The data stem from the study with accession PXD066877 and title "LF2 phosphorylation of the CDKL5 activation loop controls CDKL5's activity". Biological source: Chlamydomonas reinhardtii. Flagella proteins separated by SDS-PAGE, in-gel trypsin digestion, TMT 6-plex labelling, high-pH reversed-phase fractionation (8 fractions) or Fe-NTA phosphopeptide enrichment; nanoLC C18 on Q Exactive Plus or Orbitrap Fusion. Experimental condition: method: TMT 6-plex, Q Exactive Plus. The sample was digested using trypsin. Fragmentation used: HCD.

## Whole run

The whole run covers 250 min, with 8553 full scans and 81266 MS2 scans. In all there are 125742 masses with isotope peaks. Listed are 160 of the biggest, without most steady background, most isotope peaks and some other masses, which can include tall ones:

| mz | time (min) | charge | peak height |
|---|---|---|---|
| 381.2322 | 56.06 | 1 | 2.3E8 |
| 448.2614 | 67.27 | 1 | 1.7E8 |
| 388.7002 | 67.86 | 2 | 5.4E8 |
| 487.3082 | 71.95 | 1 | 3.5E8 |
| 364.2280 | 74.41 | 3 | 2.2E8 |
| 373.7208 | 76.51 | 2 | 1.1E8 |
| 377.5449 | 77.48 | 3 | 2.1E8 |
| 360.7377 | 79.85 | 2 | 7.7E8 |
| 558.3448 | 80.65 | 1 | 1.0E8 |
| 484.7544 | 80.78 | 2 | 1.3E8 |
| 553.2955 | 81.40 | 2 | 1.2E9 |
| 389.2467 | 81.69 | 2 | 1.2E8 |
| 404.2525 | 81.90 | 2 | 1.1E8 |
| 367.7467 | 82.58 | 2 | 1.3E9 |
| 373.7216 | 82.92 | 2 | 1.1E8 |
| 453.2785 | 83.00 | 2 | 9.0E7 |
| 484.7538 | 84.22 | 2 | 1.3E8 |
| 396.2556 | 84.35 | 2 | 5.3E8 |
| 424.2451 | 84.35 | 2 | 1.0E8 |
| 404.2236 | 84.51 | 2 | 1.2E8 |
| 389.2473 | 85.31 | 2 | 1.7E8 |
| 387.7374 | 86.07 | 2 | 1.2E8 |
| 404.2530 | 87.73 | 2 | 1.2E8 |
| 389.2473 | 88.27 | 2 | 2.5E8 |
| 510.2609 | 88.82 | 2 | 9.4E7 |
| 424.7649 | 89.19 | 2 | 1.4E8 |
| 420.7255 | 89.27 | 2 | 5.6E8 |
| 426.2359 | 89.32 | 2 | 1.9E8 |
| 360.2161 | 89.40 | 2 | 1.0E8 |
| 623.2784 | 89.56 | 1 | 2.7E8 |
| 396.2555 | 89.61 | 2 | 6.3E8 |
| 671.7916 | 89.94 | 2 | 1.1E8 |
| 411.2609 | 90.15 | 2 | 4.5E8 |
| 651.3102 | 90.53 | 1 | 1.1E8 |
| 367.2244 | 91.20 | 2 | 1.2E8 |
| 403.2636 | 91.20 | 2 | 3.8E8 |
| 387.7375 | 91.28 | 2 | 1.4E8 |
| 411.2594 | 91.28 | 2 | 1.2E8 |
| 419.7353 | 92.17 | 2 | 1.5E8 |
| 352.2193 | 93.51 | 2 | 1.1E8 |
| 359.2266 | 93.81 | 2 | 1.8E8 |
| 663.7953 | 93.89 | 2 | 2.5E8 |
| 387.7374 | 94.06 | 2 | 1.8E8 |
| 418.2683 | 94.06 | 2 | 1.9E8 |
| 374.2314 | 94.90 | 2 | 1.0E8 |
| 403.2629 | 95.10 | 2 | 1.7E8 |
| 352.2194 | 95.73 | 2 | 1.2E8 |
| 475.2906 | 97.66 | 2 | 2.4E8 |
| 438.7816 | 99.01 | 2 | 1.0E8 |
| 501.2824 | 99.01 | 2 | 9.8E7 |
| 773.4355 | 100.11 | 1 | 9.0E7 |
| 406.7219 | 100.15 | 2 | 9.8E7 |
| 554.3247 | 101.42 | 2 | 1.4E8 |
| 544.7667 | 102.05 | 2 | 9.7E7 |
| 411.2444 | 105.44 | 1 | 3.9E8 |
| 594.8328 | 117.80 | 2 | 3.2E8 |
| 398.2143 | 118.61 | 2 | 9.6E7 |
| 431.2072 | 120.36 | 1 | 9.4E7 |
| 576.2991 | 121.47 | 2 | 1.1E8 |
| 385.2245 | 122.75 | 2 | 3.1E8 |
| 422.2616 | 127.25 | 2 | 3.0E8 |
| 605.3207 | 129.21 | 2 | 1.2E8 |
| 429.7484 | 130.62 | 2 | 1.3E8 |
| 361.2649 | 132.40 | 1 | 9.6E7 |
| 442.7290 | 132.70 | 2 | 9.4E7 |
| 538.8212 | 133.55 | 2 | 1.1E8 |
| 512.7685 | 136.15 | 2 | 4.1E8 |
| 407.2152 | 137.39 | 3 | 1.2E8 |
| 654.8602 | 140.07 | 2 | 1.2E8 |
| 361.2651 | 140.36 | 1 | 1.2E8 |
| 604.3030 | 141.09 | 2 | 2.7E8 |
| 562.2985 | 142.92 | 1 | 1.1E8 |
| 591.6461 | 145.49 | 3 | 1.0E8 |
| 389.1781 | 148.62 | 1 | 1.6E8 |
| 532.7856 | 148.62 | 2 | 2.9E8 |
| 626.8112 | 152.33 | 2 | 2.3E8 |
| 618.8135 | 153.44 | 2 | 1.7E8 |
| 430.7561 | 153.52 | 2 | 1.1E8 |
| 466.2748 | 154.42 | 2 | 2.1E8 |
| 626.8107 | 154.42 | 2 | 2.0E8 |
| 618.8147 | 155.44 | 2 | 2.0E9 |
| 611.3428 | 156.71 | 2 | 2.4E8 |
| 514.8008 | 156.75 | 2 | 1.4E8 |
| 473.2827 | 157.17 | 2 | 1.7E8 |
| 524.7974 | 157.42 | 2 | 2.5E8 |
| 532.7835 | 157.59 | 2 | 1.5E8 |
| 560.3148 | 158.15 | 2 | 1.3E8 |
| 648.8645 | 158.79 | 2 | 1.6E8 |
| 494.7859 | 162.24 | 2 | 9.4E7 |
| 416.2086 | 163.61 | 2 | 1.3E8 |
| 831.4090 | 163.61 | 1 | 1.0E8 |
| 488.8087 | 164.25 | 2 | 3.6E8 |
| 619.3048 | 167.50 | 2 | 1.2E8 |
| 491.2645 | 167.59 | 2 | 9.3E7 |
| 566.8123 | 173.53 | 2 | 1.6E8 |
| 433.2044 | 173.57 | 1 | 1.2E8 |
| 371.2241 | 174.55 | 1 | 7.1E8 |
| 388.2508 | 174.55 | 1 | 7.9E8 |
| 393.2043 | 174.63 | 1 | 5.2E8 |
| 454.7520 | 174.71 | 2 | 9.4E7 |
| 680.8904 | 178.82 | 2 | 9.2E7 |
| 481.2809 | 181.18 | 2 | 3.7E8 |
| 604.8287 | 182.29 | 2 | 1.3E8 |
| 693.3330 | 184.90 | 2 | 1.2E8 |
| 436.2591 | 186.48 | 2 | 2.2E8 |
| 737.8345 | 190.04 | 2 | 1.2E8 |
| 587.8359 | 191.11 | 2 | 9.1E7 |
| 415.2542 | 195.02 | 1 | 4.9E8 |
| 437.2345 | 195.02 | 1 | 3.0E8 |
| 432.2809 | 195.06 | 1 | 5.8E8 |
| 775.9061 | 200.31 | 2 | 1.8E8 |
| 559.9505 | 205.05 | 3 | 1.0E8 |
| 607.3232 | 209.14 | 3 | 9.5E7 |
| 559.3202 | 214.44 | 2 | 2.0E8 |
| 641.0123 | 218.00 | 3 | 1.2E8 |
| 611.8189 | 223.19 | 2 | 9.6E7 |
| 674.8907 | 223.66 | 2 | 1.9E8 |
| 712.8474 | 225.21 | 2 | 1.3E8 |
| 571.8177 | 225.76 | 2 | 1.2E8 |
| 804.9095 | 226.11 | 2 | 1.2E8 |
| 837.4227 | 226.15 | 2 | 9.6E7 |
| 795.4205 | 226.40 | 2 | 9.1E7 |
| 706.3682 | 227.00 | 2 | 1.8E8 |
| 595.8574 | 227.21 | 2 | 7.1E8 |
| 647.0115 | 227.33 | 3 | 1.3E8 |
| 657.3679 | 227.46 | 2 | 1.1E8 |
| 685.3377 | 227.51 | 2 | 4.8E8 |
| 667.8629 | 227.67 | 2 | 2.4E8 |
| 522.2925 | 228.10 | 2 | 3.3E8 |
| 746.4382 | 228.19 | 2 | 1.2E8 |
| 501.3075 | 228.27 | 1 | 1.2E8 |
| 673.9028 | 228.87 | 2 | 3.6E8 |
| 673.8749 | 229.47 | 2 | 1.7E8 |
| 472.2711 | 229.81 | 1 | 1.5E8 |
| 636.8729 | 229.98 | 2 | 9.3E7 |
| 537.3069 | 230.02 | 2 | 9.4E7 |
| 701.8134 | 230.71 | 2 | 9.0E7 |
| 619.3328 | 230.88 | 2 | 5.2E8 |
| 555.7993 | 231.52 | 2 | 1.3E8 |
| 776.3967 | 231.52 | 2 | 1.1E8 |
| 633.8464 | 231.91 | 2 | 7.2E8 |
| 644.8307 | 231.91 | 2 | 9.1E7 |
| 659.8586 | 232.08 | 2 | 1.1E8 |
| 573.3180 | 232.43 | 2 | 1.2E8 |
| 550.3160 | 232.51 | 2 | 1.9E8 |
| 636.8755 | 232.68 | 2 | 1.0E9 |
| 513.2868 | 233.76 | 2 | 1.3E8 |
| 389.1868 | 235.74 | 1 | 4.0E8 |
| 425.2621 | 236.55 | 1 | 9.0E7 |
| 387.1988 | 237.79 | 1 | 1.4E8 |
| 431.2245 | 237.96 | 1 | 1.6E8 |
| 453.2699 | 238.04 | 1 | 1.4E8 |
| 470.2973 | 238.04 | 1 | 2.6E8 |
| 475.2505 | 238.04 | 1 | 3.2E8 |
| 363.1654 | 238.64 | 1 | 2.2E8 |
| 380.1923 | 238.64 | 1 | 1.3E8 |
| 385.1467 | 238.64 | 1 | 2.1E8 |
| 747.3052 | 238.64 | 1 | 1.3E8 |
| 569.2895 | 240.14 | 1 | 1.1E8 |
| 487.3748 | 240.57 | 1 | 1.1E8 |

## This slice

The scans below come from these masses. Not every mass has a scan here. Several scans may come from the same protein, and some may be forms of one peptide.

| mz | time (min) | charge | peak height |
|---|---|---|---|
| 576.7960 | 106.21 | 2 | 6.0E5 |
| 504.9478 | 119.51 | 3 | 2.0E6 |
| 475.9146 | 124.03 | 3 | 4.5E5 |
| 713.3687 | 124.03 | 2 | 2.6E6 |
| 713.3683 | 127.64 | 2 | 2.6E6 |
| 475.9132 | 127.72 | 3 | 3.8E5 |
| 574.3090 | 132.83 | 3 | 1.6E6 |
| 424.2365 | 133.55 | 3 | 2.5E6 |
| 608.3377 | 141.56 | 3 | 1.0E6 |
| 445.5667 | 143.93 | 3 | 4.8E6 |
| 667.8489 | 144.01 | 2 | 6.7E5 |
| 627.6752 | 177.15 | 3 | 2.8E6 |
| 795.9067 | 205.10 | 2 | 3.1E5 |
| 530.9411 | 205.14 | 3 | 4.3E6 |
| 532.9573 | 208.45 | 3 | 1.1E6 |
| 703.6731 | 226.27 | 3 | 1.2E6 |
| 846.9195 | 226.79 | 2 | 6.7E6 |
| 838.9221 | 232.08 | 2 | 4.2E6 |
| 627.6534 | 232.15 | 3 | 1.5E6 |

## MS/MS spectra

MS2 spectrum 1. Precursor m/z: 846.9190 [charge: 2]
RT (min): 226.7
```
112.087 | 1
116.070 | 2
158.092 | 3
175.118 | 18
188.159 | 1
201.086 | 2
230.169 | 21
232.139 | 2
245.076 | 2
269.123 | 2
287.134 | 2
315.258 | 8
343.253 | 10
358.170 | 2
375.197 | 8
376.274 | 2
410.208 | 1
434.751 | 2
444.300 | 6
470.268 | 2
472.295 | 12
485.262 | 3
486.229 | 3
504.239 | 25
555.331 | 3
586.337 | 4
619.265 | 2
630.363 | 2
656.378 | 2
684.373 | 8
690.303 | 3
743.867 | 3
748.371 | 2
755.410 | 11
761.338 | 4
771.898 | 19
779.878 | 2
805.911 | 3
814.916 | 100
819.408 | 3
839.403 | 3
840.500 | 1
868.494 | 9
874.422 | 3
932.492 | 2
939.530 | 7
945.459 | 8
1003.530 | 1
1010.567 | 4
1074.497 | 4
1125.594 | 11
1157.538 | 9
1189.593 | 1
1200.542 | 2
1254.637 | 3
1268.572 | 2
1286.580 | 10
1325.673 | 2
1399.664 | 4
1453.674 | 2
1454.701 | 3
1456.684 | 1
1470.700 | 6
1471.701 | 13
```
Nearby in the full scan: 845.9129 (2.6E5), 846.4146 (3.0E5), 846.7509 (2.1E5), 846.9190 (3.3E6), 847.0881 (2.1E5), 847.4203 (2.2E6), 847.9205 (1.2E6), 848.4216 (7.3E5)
Plausible peptides:
#1 (tmt)-LEM(ox)EALAADEAER: very high, 99%
Source protein: Dynein regulatory complex subunit 2 (DRC2, A8JB22)
Peaks accounted for: 112.087: immonium R-NH3; 158.092: y1-NH3; 175.118: y1; 230.169: cleaved tag; 287.134: y2-NH3; 315.258: a1; 343.253: b1; 358.170: y3-NH3; 375.197: y3; 444.300: a2; 472.295: b2; 486.229: y4-H2O; 504.239: y4; 555.331: b3-CH4SO; 619.265: y5; 684.373: b4-CH4SO; 690.303: y6; 748.371: b4; 755.410: b5-CH4SO; 761.338: y7; 814.916: parent-CH4SO²⁺; 819.408: b5; 868.494: b6-CH4SO; 874.422: y8; 932.492: b6; 939.530: b7-CH4SO; 945.459: y9; 1003.530: b7; 1010.567: b8-CH4SO; 1074.497: y10; 1125.594: b9-CH4SO; 1157.538: y11-CH4SO; 1189.593: b9; 1254.637: b10-CH4SO; 1286.580: y12-CH4SO; 1325.673: b11-CH4SO

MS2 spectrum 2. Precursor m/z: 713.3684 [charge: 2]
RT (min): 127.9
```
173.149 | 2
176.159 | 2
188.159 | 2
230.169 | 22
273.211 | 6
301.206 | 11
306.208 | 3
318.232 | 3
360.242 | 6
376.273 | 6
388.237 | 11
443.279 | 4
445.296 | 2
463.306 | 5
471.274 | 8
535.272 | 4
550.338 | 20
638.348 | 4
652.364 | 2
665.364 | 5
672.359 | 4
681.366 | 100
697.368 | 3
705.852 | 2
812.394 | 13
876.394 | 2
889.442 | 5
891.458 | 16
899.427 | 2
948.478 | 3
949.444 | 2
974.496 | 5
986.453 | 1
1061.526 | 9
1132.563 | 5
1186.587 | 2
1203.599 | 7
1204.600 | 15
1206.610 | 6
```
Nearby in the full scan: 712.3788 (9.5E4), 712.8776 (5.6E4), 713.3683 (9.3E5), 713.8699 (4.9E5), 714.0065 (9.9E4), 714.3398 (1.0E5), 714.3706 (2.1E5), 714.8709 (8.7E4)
Plausible peptides:
#1 (tmt)-ASM(ox)PEDSSK(tmt): very high, 99%
Source protein: Dynein regulatory complex subunit 2 (DRC2, A8JB22)
Peaks accounted for: 230.169: cleaved tag; 273.211: a1; 301.206: b1; 360.242: a2; 376.273: y1; 388.237: b2; 445.296: y2-H2O; 463.306: y2; 471.274: b3-CH4SO; 535.272: b3; 550.338: y3; 665.364: y4; 681.366: parent-CH4SO²⁺; 697.368: b5-CH4SO; 812.394: b6-CH4SO; 876.394: b6; 891.458: y6; 899.427: b7-CH4SO; 974.496: y7-CH4SO; 986.453: b8-CH4SO; 1061.526: y8-CH4SO

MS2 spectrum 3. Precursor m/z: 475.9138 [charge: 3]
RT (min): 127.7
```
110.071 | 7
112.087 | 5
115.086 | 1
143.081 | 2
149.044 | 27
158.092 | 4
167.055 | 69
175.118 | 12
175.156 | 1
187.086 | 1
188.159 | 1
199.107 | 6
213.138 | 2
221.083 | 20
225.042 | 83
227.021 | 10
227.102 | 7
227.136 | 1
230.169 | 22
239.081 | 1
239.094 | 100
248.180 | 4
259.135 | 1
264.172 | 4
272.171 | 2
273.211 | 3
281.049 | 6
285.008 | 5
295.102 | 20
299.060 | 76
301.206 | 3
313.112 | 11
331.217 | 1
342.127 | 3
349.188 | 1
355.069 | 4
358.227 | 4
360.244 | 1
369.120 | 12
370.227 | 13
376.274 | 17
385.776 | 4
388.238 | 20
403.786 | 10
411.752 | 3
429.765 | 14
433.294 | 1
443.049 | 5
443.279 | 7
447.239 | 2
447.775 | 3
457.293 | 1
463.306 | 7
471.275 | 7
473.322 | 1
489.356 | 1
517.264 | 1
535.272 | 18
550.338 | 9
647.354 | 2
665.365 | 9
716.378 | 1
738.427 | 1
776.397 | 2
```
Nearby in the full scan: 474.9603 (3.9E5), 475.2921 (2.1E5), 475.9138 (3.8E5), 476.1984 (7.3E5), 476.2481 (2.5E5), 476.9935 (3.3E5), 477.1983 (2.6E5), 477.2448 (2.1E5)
Same neutral mass as scan 2, in a different charge state and at about the same time. Recurring here: that scan's b1, b2, b3, y1, y2, y3 and y4.
Plausible peptides:
#1 (tmt)-ASM(ox)PEDSSK(tmt): very high, 99%
Source protein: Dynein regulatory complex subunit 2 (DRC2, A8JB22)
Peaks accounted for: 230.169: cleaved tag; 273.211: a1; 301.206: b1; 360.244: a2; 370.227: b2-H2O; 376.274: y1; 388.238: b2; 463.306: y2; 471.275: b3-CH4SO; 517.264: b3-H2O; 535.272: b3; 550.338: y3; 647.354: y4-H2O; 665.365: y4; 776.397: y5-H2O

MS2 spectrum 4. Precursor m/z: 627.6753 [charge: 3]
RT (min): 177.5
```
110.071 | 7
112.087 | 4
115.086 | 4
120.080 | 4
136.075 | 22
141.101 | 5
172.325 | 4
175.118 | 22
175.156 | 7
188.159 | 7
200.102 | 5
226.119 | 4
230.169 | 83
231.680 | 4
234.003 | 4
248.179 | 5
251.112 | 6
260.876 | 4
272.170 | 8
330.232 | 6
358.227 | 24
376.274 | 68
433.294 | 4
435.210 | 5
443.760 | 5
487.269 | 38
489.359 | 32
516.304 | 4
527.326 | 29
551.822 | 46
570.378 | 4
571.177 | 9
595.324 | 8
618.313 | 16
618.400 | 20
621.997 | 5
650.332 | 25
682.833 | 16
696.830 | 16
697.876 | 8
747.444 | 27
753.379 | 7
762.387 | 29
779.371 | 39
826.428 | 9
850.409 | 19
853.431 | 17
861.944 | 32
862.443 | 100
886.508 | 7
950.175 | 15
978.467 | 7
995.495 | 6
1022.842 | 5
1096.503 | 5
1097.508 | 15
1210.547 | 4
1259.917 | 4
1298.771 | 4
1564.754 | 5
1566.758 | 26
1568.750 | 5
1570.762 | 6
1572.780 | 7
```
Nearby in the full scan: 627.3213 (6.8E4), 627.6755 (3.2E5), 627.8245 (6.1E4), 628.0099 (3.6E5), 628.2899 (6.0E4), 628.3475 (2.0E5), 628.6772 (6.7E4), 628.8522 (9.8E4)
Plausible peptides:
#1 (tmt)-QEYEAQREEIK(tmt): very high, 99%
Source protein: Dynein regulatory complex subunit 2 (DRC2, A8JB22)
Peaks accounted for: 112.087: immonium R-NH3; 136.075: immonium Y; 200.102: AQ internal; 230.169: cleaved tag; 330.232: a1; 358.227: b1; 376.274: y1; 443.760: y5-NH3²⁺; 487.269: b2; 489.359: y2; 516.304: y6²⁺; 551.822: y7²⁺; 618.400: y3; 621.997: parent-NH3³⁺; 650.332: b3; 696.830: b9²⁺; 697.876: y9²⁺; 747.444: y4; 753.379: b10²⁺; 779.371: b4; 850.409: b5; 886.508: y5-NH3; 978.467: b6

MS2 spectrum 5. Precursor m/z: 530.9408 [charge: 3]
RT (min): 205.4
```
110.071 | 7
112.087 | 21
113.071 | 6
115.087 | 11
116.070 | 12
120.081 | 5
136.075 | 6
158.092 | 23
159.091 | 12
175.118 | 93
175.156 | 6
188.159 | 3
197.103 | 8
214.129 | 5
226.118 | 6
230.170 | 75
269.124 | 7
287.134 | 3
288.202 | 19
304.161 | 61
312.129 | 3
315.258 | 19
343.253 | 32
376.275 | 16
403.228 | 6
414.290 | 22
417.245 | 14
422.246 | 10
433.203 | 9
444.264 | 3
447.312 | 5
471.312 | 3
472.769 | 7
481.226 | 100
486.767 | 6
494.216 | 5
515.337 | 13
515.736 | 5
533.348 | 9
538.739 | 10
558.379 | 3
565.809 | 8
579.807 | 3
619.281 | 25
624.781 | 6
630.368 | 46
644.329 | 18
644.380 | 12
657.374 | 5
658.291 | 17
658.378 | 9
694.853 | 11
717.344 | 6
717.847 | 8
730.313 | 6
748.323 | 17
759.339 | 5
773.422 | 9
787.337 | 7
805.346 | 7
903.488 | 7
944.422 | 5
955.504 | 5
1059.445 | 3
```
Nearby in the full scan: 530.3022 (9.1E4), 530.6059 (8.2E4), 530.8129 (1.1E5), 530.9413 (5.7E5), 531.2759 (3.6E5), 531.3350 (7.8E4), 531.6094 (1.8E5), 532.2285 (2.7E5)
Plausible peptides:
#1 (tmt)-IATN(deam)GREWEER: very high, 99%
Source protein: Dynein regulatory complex subunit 2 (DRC2, A8JB22)
Peaks accounted for: 112.087: immonium R-NH3; 158.092: y1-NH3; 159.091: immonium W; 175.118: y1; 214.129: GR internal; 230.170: cleaved tag; 287.134: y2-NH3; 304.161: y2; 315.258: a1; 343.253: b1; 414.290: b2; 422.246: b6²⁺; 433.203: y3; 481.226: y7²⁺; 486.767: b7²⁺; 515.337: b3; 538.739: y8²⁺; 579.807: b8²⁺; 619.281: y4; 624.781: y10²⁺; 630.368: b4; 644.329: b9²⁺; 730.313: y5-H2O; 748.323: y5; 944.422: y7-NH3; 955.504: b7-NH3; 1059.445: y8-NH3

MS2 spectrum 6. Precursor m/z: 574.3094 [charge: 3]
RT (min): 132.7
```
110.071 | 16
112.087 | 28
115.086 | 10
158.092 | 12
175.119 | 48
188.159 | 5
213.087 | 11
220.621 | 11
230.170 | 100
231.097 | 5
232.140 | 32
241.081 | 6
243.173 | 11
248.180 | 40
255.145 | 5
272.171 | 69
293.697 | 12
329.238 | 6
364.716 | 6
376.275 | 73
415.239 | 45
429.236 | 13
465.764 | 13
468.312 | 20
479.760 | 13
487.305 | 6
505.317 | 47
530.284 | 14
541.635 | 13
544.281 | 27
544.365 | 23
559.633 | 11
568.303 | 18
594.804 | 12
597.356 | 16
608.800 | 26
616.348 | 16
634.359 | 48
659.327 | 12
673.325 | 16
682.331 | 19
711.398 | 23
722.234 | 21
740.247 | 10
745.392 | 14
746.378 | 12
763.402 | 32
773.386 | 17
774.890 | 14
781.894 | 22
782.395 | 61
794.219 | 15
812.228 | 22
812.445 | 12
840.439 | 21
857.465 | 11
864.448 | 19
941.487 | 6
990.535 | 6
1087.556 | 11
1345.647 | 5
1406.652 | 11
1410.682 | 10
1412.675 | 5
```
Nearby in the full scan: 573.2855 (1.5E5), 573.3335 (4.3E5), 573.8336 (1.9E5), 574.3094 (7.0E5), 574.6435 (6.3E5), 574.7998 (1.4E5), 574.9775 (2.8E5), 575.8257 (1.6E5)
Plausible peptides:
#1 (tmt)-VRENETEEEK(tmt): very high, 99%
Source protein: Dynein regulatory complex subunit 2 (DRC2, A8JB22)
Peaks accounted for: 112.087: immonium R-NH3; 230.170: cleaved tag; 243.173: b2²⁺; 329.238: b1; 364.716: b4²⁺; 376.275: y1; 429.236: b5²⁺; 468.312: b2-NH3; 479.760: b6²⁺; 487.305: y2-H2O; 505.317: y2; 544.281: b7²⁺; 568.303: parent-H2O³⁺; 597.356: b3-NH3; 608.800: b8²⁺; 616.348: y3-H2O; 634.359: y3; 673.325: b9²⁺; 711.398: b4-NH3; 745.392: y4-H2O; 746.378: y4-NH3; 763.402: y4; 840.439: b5-NH3; 857.465: b5; 864.448: y5; 941.487: b6-NH3; 1087.556: b7; 1345.647: b9

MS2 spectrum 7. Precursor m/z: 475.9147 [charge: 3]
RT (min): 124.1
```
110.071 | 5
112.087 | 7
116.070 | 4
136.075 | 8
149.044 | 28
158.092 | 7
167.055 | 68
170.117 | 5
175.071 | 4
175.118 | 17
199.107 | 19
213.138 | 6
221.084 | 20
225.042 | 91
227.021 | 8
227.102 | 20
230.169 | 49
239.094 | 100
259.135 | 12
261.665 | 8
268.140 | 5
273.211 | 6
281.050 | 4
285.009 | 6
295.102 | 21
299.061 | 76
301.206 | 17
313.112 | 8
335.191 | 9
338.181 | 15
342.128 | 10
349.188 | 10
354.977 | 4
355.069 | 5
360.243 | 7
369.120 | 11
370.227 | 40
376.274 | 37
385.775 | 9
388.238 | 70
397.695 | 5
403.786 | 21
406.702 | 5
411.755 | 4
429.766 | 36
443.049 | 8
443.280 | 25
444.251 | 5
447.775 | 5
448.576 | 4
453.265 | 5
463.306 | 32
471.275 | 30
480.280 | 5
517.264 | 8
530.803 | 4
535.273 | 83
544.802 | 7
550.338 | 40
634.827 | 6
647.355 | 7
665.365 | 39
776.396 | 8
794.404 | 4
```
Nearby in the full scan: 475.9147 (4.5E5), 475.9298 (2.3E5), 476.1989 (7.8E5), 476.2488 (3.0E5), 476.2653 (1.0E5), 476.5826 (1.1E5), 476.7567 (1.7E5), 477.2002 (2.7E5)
The same neutral mass as scan 2, in a different charge state, but 4 min earlier. Recurring here: scan 2's b1, b2, b3, y1, y2, y3 and y4.
Plausible peptides:
#1 (tmt)-ASM(ox)PEDSSK(tmt): very high, 99%
Source protein: Dynein regulatory complex subunit 2 (DRC2, A8JB22)
Peaks accounted for: 230.169: cleaved tag; 273.211: a1; 301.206: b1; 342.128: PED internal; 360.243: a2; 370.227: b2-H2O; 376.274: y1; 388.238: b2; 463.306: y2; 471.275: b3-CH4SO; 517.264: b3-H2O; 535.273: b3; 550.338: y3; 647.355: y4-H2O; 665.365: y4; 776.396: y5-H2O; 794.404: y5

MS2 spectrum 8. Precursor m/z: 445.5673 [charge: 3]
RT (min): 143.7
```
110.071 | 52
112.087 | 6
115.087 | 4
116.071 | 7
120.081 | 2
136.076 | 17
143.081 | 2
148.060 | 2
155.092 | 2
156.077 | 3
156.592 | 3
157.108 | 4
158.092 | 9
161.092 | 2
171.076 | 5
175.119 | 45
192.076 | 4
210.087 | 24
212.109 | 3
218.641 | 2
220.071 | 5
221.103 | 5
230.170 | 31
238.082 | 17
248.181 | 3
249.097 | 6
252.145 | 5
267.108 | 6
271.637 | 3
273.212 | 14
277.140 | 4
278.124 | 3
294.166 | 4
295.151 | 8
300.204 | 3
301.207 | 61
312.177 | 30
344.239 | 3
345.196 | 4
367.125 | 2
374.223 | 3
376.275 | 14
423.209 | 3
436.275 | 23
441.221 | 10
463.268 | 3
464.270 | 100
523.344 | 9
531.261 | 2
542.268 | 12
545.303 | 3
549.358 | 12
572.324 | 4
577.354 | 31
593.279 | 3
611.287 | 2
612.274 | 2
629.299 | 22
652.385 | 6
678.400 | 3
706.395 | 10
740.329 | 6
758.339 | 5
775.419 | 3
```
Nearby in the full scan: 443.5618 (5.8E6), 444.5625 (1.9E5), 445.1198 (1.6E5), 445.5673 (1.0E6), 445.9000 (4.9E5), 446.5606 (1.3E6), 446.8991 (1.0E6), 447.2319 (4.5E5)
Plausible peptides:
#1 (tmt)-AYLESTEHR: very high, 99%
Source protein: Dynein regulatory complex subunit 2 (DRC2, A8JB22)
Peaks accounted for: 110.071: immonium H; 112.087: immonium R-NH3; 136.076: immonium Y; 156.592: y2²⁺; 157.108: y1-H2O; 158.092: y1-NH3; 175.119: y1; 212.109: y3-H2O²⁺; 230.170: cleaved tag; 249.097: EH-H2O internal; 267.108: EH internal; 271.637: y4²⁺; 273.212: a1; 294.166: y2-H2O; 295.151: y2-NH3; 301.207: b1; 312.177: y2; 423.209: y3-H2O; 436.275: a2; 441.221: y3; 464.270: b2; 542.268: y4; 549.358: a3; 577.354: b3; 611.287: y5-H2O; 612.274: y5-NH3; 629.299: y5; 678.400: a4; 706.395: b4; 740.329: y6-H2O; 758.339: y6; 775.419: b5-H2O

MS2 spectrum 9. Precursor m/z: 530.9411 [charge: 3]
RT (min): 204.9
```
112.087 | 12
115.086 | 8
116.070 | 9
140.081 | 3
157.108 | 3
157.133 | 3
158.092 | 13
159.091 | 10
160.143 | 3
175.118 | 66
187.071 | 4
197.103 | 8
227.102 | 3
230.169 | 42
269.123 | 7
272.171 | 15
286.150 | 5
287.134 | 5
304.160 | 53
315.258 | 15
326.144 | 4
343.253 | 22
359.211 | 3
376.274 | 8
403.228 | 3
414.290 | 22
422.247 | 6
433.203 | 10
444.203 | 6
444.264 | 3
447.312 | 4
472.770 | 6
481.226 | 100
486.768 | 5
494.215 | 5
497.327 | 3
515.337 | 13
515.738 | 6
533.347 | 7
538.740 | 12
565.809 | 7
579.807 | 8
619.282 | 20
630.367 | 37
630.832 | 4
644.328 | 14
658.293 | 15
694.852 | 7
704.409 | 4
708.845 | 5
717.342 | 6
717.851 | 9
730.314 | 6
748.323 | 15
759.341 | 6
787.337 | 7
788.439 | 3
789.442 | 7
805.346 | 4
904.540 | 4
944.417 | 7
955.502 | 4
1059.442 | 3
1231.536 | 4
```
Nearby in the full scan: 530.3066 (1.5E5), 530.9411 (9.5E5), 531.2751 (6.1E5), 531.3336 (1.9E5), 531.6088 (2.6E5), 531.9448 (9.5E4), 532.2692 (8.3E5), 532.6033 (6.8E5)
The same precursor as scan 5. Shared peaks include scan 5's b9²⁺, y1, y2, y3, y4, y5, y7²⁺ and y8²⁺.
Plausible peptides:
#1 (tmt)-IATN(deam)GREWEER: very high, 99%
Source protein: Dynein regulatory complex subunit 2 (DRC2, A8JB22)
Peaks accounted for: 112.087: immonium R-NH3; 157.108: y1-H2O; 158.092: y1-NH3; 159.091: immonium W; 175.118: y1; 230.169: cleaved tag; 286.150: y2-H2O; 287.134: y2-NH3; 304.160: y2; 315.258: a1; 343.253: b1; 414.290: b2; 422.247: b6²⁺; 433.203: y3; 444.203: y6-NH3²⁺; 481.226: y7²⁺; 486.768: b7²⁺; 497.327: b3-H2O; 515.337: b3; 538.740: y8²⁺; 579.807: b8²⁺; 619.282: y4; 630.367: b4; 644.328: b9²⁺; 708.845: b10²⁺; 730.314: y5-H2O; 748.323: y5; 944.417: y7-NH3; 955.502: b7-NH3; 1059.442: y8-NH3; 1231.536: y10-NH3

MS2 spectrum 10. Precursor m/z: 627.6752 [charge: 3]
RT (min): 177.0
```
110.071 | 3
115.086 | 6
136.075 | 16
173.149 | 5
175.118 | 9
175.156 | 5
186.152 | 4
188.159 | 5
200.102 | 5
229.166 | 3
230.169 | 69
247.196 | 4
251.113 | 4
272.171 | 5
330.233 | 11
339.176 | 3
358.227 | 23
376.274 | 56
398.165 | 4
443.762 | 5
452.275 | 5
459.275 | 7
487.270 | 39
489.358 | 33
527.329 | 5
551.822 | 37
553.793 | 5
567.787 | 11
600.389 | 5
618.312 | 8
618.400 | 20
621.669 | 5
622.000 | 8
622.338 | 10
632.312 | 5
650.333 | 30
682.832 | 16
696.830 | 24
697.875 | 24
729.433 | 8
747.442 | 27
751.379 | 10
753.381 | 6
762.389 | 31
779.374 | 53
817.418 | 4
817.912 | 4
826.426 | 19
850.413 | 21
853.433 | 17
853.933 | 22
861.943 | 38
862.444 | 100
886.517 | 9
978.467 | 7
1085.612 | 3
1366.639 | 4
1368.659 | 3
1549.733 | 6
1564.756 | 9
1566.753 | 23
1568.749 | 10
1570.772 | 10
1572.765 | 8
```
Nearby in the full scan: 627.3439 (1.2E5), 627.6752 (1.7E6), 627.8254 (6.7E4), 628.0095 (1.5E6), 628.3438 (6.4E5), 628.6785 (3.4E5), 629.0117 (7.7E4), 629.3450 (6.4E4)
Same precursor as scan 4. Shared peaks include that scan's b6, b9²⁺, y1, y2, y3, y4, y7²⁺ and y9²⁺.
Plausible peptides:
#1 (tmt)-QEYEAQREEIK(tmt): very high, 99%
Source protein: Dynein regulatory complex subunit 2 (DRC2, A8JB22)
Peaks accounted for: 136.075: immonium Y; 200.102: AQ internal; 230.169: cleaved tag; 330.233: a1; 358.227: b1; 376.274: y1; 443.762: y5-NH3²⁺; 452.275: y5²⁺; 459.275: a2; 487.270: b2; 489.358: y2; 551.822: y7²⁺; 567.787: b7²⁺; 600.389: y3-H2O; 618.400: y3; 621.669: parent-H2O³⁺; 622.000: parent-NH3³⁺; 622.338: a3; 632.312: b8²⁺; 650.333: b3; 696.830: b9²⁺; 697.875: y9²⁺; 729.433: y4-H2O; 747.442: y4; 751.379: a4; 762.389: y10²⁺; 779.374: b4; 850.413: b5; 886.517: y5-NH3; 978.467: b6; 1085.612: y7-NH3

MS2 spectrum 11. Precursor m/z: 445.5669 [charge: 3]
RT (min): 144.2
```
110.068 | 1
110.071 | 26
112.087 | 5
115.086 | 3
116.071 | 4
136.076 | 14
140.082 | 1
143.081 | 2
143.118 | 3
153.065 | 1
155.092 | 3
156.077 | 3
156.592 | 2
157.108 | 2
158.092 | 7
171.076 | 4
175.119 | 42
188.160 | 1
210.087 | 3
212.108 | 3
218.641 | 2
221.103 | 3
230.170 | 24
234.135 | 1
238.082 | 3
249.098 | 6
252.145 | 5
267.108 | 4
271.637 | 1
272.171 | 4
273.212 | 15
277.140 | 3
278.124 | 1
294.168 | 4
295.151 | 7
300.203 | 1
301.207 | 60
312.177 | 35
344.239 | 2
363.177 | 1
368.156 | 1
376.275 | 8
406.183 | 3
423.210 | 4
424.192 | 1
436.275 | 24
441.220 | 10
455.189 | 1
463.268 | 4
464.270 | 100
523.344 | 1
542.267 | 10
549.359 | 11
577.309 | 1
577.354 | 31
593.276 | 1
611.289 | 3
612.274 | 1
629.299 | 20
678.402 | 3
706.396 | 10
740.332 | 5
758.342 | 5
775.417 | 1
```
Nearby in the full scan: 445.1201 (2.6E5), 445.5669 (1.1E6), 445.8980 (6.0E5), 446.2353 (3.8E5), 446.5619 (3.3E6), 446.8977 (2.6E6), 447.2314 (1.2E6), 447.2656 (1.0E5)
Same precursor as scan 8. Recurring here: that scan's y1, y2, y2²⁺, y3, y4, y4²⁺, y5 and y6.
Plausible peptides:
#1 (tmt)-AYLESTEHR: very high, 99%
Source protein: Dynein regulatory complex subunit 2 (DRC2, A8JB22)
Peaks accounted for: 110.071: immonium H; 112.087: immonium R-NH3; 136.076: immonium Y; 156.592: y2²⁺; 157.108: y1-H2O; 158.092: y1-NH3; 175.119: y1; 212.108: y3-H2O²⁺; 230.170: cleaved tag; 249.098: EH-H2O internal; 267.108: EH internal; 271.637: y4²⁺; 273.212: a1; 294.168: y2-H2O; 295.151: y2-NH3; 301.207: b1; 312.177: y2; 368.156: TEH internal; 423.210: y3-H2O; 424.192: y3-NH3; 436.275: a2; 441.220: y3; 455.189: STEH internal; 464.270: b2; 542.267: y4; 549.359: a3; 577.354: b3; 611.289: y5-H2O; 612.274: y5-NH3; 629.299: y5; 678.402: a4; 706.396: b4; 740.332: y6-H2O; 758.342: y6; 775.417: b5-H2O

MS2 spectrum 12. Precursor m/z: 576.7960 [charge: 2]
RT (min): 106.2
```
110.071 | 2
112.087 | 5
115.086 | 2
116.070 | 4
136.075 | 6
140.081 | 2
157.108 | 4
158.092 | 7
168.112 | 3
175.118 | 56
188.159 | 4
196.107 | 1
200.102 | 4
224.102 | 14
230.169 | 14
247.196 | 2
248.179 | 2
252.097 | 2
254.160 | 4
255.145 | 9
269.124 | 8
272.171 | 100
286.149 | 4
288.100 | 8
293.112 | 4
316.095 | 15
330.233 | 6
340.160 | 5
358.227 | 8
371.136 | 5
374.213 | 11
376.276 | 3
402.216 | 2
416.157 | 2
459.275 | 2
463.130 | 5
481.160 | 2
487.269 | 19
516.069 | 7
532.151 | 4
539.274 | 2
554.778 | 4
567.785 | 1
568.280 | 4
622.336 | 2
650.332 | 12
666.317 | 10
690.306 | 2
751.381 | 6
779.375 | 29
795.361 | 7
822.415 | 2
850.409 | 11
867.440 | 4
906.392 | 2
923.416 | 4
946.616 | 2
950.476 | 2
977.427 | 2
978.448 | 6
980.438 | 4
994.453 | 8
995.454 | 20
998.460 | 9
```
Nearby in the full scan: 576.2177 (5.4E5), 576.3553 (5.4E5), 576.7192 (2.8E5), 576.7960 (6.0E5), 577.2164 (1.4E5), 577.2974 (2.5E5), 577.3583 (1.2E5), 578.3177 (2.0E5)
Against scan 10, the neutral mass is about 728.43 Da lighter. The peaks in common include scan 10's b1, b2, b3, b4 and b5.
Plausible peptides:
#1 (tmt)-QEYEAQR: very high, 99%
Source protein: Dynein regulatory complex subunit 2 (DRC2, A8JB22)
Peaks accounted for: 112.087: immonium R-NH3; 136.075: immonium Y; 157.108: y1-H2O; 158.092: y1-NH3; 175.118: y1; 230.169: cleaved tag; 286.149: y2-NH3; 330.233: a1; 358.227: b1; 374.213: y3; 459.275: a2; 487.269: b2; 567.785: parent-H2O²⁺; 568.280: parent-NH3²⁺; 622.336: a3; 650.332: b3; 666.317: y5; 751.381: a4; 779.375: b4; 795.361: y6; 822.415: a5; 850.409: b5

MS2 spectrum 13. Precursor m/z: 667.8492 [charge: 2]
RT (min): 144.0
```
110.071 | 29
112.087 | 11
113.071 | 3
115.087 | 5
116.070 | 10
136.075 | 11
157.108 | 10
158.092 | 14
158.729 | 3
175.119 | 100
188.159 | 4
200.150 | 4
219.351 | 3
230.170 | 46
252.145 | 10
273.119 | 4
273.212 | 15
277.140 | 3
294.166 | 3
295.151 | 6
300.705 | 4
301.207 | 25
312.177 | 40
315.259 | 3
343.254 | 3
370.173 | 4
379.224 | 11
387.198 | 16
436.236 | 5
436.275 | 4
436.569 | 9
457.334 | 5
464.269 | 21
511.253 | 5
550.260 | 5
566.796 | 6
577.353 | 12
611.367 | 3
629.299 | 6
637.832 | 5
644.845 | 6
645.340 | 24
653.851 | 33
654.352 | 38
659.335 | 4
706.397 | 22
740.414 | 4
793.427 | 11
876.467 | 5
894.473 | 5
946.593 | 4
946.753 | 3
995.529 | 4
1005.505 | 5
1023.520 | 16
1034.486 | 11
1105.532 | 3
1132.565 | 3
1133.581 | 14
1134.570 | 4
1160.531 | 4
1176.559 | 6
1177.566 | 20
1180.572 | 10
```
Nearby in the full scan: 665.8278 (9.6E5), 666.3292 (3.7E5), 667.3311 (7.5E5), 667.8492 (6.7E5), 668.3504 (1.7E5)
Same neutral mass as scan 8, at another charge and at about the same time. Recurring here: scan 8's b1, b2, b3, b4, y1, y2 and y5.
Plausible peptides:
#1 (tmt)-AYLESTEHR: very high, 99%
Source protein: Dynein regulatory complex subunit 2 (DRC2, A8JB22)
Peaks accounted for: 110.071: immonium H; 112.087: immonium R-NH3; 136.075: immonium Y; 157.108: y1-H2O; 158.092: y1-NH3; 175.119: y1; 230.170: cleaved tag; 273.212: a1; 294.166: y2-H2O; 295.151: y2-NH3; 301.207: b1; 312.177: y2; 436.275: a2; 464.269: b2; 577.353: b3; 629.299: y5; 659.335: parent-NH3²⁺; 706.397: b4; 793.427: b5; 876.467: b6-H2O; 894.473: b6; 995.529: a7; 1005.505: b7-H2O; 1023.520: b7; 1034.486: y8

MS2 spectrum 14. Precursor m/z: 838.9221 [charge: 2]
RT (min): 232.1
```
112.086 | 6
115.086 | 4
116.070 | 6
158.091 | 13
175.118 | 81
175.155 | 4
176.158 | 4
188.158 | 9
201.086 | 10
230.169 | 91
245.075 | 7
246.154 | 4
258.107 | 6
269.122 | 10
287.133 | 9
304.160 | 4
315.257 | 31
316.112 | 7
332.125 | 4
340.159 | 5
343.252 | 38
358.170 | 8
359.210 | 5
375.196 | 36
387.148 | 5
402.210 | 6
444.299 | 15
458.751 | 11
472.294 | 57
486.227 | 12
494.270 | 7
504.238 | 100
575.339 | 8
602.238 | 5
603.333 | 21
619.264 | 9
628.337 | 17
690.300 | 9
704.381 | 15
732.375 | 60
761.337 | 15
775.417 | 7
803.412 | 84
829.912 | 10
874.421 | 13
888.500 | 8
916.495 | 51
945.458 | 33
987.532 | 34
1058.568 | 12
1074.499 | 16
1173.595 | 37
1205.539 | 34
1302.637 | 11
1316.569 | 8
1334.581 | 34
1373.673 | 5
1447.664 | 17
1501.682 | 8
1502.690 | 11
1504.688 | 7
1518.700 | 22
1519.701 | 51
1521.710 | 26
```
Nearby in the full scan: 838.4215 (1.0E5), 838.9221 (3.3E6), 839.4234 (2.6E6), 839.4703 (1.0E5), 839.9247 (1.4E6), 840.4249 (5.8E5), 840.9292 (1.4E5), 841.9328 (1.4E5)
Relative to scan 1, the neutral mass is about 15.99 Da lighter. Recurring here: that scan's y3, y4, y5, y6, y7, y8, y9 and y10. Moved by the same mass: scan 1's b4 to 732.375, b5 to 803.412, b6 to 916.495, b7 to 987.532, b9 to 1173.595.
Plausible peptides:
#1 (tmt)-LEMEALAADEAER: very high, 99%
Source protein: Dynein regulatory complex subunit 2 (DRC2, A8JB22)
Peaks accounted for: 112.086: immonium R-NH3; 158.091: y1-NH3; 175.118: y1; 201.086: EA internal; 230.169: cleaved tag; 245.075: DE internal; 258.107: AAD internal; 287.133: y2-NH3; 304.160: y2; 315.257: a1; 316.112: ADE internal; 332.125: MEA internal; 343.252: b1; 358.170: y3-NH3; 375.196: y3; 387.148: AADE internal; 444.299: a2; 472.294: b2; 486.227: y4-H2O; 504.238: y4; 575.339: a3; 602.238: y5-NH3; 603.333: b3; 619.264: y5; 690.300: y6; 704.381: a4; 732.375: b4; 761.337: y7; 775.417: a5; 803.412: b5; 829.912: parent-H2O²⁺; 874.421: y8; 888.500: a6; 916.495: b6; 945.458: y9; 987.532: b7; 1058.568: b8; 1074.499: y10; 1173.595: b9; 1205.539: y11; 1302.637: b10; 1316.569: y12-H2O; 1334.581: y12; 1373.673: b11

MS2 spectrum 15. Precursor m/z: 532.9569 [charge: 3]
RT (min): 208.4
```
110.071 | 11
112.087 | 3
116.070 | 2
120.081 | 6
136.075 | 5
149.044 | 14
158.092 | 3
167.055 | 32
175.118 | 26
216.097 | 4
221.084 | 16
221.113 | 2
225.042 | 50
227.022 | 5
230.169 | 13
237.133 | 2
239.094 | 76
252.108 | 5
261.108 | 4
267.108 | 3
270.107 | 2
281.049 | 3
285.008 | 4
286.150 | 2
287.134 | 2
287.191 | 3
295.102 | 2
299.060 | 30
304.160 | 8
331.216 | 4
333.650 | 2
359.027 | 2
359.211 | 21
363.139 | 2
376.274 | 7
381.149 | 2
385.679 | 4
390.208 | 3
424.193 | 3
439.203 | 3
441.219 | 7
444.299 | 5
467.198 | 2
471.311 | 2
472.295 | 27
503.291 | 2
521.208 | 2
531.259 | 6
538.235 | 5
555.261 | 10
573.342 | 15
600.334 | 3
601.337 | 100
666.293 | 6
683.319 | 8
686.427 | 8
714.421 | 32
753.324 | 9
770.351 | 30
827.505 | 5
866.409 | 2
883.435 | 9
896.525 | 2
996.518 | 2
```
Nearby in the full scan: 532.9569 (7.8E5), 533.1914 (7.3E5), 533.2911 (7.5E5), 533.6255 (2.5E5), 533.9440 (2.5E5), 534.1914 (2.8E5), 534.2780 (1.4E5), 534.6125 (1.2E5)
Plausible peptides:
#1 (tmt)-EIEILSQNHER: very high, 99%
Source protein: Dynein regulatory complex subunit 2 (DRC2, A8JB22)
Peaks accounted for: 110.071: immonium H; 112.087: immonium R-NH3; 158.092: y1-NH3; 175.118: y1; 216.097: SQ internal; 221.113: y3²⁺; 230.169: cleaved tag; 252.108: NH internal; 267.108: HE internal; 286.150: y2-H2O; 287.134: y2-NH3; 304.160: y2; 331.216: a1; 333.650: y5-NH3²⁺; 359.211: b1; 363.139: NHE-H2O internal; 381.149: NHE internal; 385.679: y6²⁺; 424.193: y3-NH3; 441.219: y3; 444.299: a2; 467.198: SQNH internal; 472.295: b2; 538.235: y4-NH3; 555.261: y4; 573.342: a3; 601.337: b3; 666.293: y5-NH3; 683.319: y5; 686.427: a4; 714.421: b4; 753.324: y6-NH3; 770.351: y6; 827.505: b5; 866.409: y7-NH3; 883.435: y7; 896.525: b6-H2O; 996.518: y8

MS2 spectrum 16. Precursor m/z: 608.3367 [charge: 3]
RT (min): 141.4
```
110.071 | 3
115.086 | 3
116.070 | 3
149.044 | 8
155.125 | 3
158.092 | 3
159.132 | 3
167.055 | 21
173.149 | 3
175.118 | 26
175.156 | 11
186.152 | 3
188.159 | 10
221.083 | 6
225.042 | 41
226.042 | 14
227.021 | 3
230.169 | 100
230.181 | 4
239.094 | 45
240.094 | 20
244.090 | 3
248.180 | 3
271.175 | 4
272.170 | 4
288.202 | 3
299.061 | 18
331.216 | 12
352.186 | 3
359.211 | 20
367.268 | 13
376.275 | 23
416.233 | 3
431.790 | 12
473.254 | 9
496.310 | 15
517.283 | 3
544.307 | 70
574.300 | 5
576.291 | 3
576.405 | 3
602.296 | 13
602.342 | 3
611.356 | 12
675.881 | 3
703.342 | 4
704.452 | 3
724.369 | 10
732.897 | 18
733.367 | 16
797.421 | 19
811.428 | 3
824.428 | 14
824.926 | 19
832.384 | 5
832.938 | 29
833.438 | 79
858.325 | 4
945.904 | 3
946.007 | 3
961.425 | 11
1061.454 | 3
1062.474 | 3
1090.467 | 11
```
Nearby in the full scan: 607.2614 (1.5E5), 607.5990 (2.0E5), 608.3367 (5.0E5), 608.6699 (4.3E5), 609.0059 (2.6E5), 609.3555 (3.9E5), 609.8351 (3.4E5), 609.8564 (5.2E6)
Plausible peptides:
#1 (tmt)-ENETEEEK(tmt)K(tmt): very high, 99%
Source protein: Dynein regulatory complex subunit 2 (DRC2, A8JB22)
Peaks accounted for: 230.169: cleaved tag; 331.216: a1; 359.211: b1; 367.268: y2²⁺; 376.275: y1; 431.790: y3²⁺; 473.254: b2; 496.310: y4²⁺; 574.300: a3; 602.296: b3; 611.356: y6²⁺; 675.881: y7²⁺; 703.342: b4; 724.369: b8²⁺; 732.897: y8²⁺; 832.384: b5; 961.425: b6; 1062.474: a7; 1090.467: b7

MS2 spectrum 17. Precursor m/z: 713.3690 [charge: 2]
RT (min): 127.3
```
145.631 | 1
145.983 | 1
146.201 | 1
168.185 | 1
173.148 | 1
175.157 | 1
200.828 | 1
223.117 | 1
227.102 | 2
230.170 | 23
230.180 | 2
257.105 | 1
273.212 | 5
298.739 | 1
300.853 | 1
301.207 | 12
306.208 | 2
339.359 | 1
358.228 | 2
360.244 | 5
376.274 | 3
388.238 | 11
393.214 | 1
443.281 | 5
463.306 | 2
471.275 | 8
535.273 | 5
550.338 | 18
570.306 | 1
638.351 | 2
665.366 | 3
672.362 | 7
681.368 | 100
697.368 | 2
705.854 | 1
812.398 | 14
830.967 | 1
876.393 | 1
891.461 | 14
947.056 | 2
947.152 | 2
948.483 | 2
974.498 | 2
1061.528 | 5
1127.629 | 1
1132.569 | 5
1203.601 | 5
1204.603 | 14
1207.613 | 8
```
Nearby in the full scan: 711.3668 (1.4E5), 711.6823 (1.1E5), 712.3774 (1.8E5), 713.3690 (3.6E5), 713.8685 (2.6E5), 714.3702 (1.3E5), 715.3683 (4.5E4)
Same neutral mass as scan 7, at another charge, but 3 min later. Recurring here: that scan's b1, b2, b3, y1, y2, y3 and y4.
Plausible peptides:
#1 (tmt)-ASM(ox)PEDSSK(tmt): very high, 99%
Source protein: Dynein regulatory complex subunit 2 (DRC2, A8JB22)
Peaks accounted for: 230.170: cleaved tag; 273.212: a1; 301.207: b1; 360.244: a2; 376.274: y1; 388.238: b2; 463.306: y2; 471.275: b3-CH4SO; 535.273: b3; 550.338: y3; 665.366: y4; 681.368: parent-CH4SO²⁺; 697.368: b5-CH4SO; 812.398: b6-CH4SO; 876.393: b6; 891.461: y6; 974.498: y7-CH4SO; 1061.528: y8-CH4SO

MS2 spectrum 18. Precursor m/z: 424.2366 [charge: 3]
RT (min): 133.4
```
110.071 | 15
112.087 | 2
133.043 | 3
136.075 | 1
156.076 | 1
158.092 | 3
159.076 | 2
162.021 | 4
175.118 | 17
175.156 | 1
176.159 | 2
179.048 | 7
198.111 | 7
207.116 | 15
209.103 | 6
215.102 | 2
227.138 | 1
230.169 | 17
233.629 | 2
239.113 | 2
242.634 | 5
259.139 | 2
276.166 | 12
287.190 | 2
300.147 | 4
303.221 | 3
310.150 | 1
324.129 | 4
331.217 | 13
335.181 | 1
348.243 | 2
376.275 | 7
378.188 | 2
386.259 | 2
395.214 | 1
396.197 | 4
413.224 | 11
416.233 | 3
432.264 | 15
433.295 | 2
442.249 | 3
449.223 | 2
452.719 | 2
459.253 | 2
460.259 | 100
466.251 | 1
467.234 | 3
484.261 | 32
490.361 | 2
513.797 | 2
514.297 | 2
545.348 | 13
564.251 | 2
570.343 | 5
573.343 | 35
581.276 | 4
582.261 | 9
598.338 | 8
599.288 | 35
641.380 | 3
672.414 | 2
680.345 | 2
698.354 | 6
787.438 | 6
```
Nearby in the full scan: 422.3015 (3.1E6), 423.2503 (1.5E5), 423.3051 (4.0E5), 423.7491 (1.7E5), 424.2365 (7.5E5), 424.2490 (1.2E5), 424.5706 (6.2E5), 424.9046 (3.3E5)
Plausible peptides:
#1 (tmt)-TEIVN(deam)AHTR: very high, 99%
Source protein: Dynein regulatory complex subunit 2 (DRC2, A8JB22)
Peaks accounted for: 110.071: immonium H; 112.087: immonium R-NH3; 158.092: y1-NH3; 175.118: y1; 198.111: y3-H2O²⁺; 207.116: y3²⁺; 209.103: AH internal; 215.102: VN(deam) internal; 230.169: cleaved tag; 233.629: y4-H2O²⁺; 239.113: HT internal; 242.634: y4²⁺; 259.139: y2-NH3; 276.166: y2; 300.147: y5²⁺; 303.221: a1; 310.150: AHT internal; 324.129: N(deam)AH internal; 331.217: b1; 395.214: y3-H2O; 396.197: y3-NH3; 413.224: y3; 432.264: a2; 442.249: b2-H2O; 460.259: b2; 466.251: y4-H2O; 467.234: y4-NH3; 484.261: y4; 545.348: a3; 573.343: b3; 581.276: y5-H2O; 582.261: y5-NH3; 599.288: y5; 672.414: b4; 680.345: y6-H2O; 698.354: y6; 787.438: b5

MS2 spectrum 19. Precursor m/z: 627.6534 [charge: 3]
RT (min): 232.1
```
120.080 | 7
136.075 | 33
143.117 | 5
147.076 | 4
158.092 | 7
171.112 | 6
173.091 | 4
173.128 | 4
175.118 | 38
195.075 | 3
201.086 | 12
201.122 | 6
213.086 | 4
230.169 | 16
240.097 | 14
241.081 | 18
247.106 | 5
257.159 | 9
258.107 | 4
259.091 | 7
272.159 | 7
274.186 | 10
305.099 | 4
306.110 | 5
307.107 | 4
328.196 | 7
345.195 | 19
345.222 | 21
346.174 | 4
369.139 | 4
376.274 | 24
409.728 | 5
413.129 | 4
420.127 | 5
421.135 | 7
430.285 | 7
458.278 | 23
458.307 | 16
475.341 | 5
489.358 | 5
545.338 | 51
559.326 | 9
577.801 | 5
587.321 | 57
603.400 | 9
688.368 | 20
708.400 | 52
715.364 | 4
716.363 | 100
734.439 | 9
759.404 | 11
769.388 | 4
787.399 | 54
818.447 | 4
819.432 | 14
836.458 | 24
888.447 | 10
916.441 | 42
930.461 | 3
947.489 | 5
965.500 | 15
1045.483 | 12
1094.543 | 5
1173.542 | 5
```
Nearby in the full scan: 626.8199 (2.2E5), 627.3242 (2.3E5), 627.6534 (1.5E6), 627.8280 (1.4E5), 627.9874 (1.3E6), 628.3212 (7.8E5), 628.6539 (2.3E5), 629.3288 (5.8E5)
Plausible peptides:
#1 (tmt)-DLEEAEEQYSLAVR: very high, 99%
Source protein: Dynein regulatory complex subunit 2 (DRC2, A8JB22)
Peaks accounted for: 136.075: immonium Y; 143.117: AV-CO internal; 158.092: y1-NH3; 171.112: AV internal; 173.091: EA-CO internal; 173.128: SL-CO internal; 175.118: y1; 201.086: EA internal; 201.122: SL internal; 230.169: cleaved tag; 240.097: EQ-H2O internal; 241.081: EE-H2O internal; 257.159: y2-NH3; 258.107: EQ internal; 259.091: EE internal; 272.159: SLA internal; 274.186: y2; 328.196: y3-NH3; 345.195: b1; 345.222: y3; 409.728: y7-H2O²⁺; 430.285: a2; 458.278: b2; 458.307: y4; 545.338: y5; 559.326: a3; 587.321: b3; 688.368: a4; 708.400: y6; 716.363: b4; 759.404: a5; 769.388: b5-H2O; 787.399: b5; 818.447: y7-H2O; 819.432: y7-NH3; 836.458: y7; 888.447: a6; 916.441: b6; 947.489: y8-H2O; 965.500: y8; 1045.483: b7; 1094.543: y9; 1173.542: b8

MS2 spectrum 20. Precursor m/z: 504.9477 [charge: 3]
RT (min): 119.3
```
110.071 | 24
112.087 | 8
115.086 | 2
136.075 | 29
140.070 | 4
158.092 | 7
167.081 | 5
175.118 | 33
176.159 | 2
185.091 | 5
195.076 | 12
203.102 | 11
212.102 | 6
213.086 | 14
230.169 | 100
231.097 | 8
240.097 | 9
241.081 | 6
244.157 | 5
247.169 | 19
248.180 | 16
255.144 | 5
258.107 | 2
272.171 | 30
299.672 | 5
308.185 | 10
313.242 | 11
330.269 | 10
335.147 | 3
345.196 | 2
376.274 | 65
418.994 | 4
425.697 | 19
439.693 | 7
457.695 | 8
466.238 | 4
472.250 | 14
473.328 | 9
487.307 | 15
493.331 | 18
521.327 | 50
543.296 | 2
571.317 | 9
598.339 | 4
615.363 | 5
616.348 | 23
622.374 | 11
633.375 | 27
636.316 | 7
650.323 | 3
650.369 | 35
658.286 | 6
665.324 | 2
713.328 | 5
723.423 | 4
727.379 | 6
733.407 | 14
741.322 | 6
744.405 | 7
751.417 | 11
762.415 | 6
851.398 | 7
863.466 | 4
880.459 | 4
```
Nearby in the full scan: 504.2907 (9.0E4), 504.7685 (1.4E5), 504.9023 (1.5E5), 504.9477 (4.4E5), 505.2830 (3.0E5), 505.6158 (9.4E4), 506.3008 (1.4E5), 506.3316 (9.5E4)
Plausible peptides:
#1 K(tmt)YETEQEK(tmt): moderate, 80%
Source protein: Dynein regulatory complex subunit 2 (DRC2, A8JB22), if the peptide is right
Peaks accounted for: 136.075: immonium Y; 203.102: ET-CO internal; 213.086: ET-H2O internal; 230.169: cleaved tag; 231.097: ET internal; 240.097: EQ-H2O internal; 244.157: y2-H2O²⁺; 258.107: EQ internal; 308.185: y3-H2O²⁺; 330.269: a1; 376.274: y1; 487.307: y2-H2O; 493.331: a2; 521.327: b2; 615.363: y3-H2O; 616.348: y3-NH3; 622.374: a3; 633.375: y3; 650.369: b3; 723.423: a4; 733.407: b4-H2O; 744.405: y4-H2O; 751.417: b4; 762.415: y4; 863.466: y5; 880.459: b5

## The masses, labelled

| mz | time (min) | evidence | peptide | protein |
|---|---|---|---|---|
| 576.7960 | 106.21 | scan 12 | (tmt)-QEYEAQR | DRC2 |
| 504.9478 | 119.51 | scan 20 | K(tmt)YETEQEK(tmt) (uncertain) | DRC2, if the peptide is right |
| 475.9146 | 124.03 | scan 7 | (tmt)-ASM(ox)PEDSSK(tmt) | DRC2 |
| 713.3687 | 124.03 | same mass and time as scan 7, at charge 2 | (tmt)-ASM(ox)PEDSSK(tmt) | DRC2 |
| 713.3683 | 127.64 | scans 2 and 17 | (tmt)-ASM(ox)PEDSSK(tmt) | DRC2 |
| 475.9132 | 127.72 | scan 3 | (tmt)-ASM(ox)PEDSSK(tmt) | DRC2 |
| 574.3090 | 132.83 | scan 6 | (tmt)-VRENETEEEK(tmt) | DRC2 |
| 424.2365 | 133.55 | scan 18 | (tmt)-TEIVN(deam)AHTR | DRC2 |
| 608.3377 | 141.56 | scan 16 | (tmt)-ENETEEEK(tmt)K(tmt) | DRC2 |
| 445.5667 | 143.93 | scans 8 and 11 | (tmt)-AYLESTEHR | DRC2 |
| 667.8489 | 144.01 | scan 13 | (tmt)-AYLESTEHR | DRC2 |
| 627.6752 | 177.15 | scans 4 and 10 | (tmt)-QEYEAQREEIK(tmt) | DRC2 |
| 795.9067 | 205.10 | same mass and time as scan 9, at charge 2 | (tmt)-IATN(deam)GREWEER | DRC2 |
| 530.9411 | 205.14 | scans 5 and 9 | (tmt)-IATN(deam)GREWEER | DRC2 |
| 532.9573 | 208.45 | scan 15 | (tmt)-EIEILSQNHER | DRC2 |
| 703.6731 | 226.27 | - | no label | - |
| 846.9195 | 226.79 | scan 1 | (tmt)-LEM(ox)EALAADEAER | DRC2 |
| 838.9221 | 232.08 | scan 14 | (tmt)-LEMEALAADEAER | DRC2 |
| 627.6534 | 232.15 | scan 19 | (tmt)-DLEEAEEQYSLAVR | DRC2 |

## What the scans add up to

- Scans 1, 2, 3, 4, 5, 6, 7, 8, 9, 10, 11, 12, 13, 14, 15, 16, 17, 18 and 19: 11 peptides of Dynein regulatory complex subunit 2 (DRC2, A8JB22). These scans cover residues 14-24, 27-39, 86-96, 111-124, 164-172, 197-207, 238-246, 285-295 and 414-422 of its 573 residues. Scan 20 may belong here too.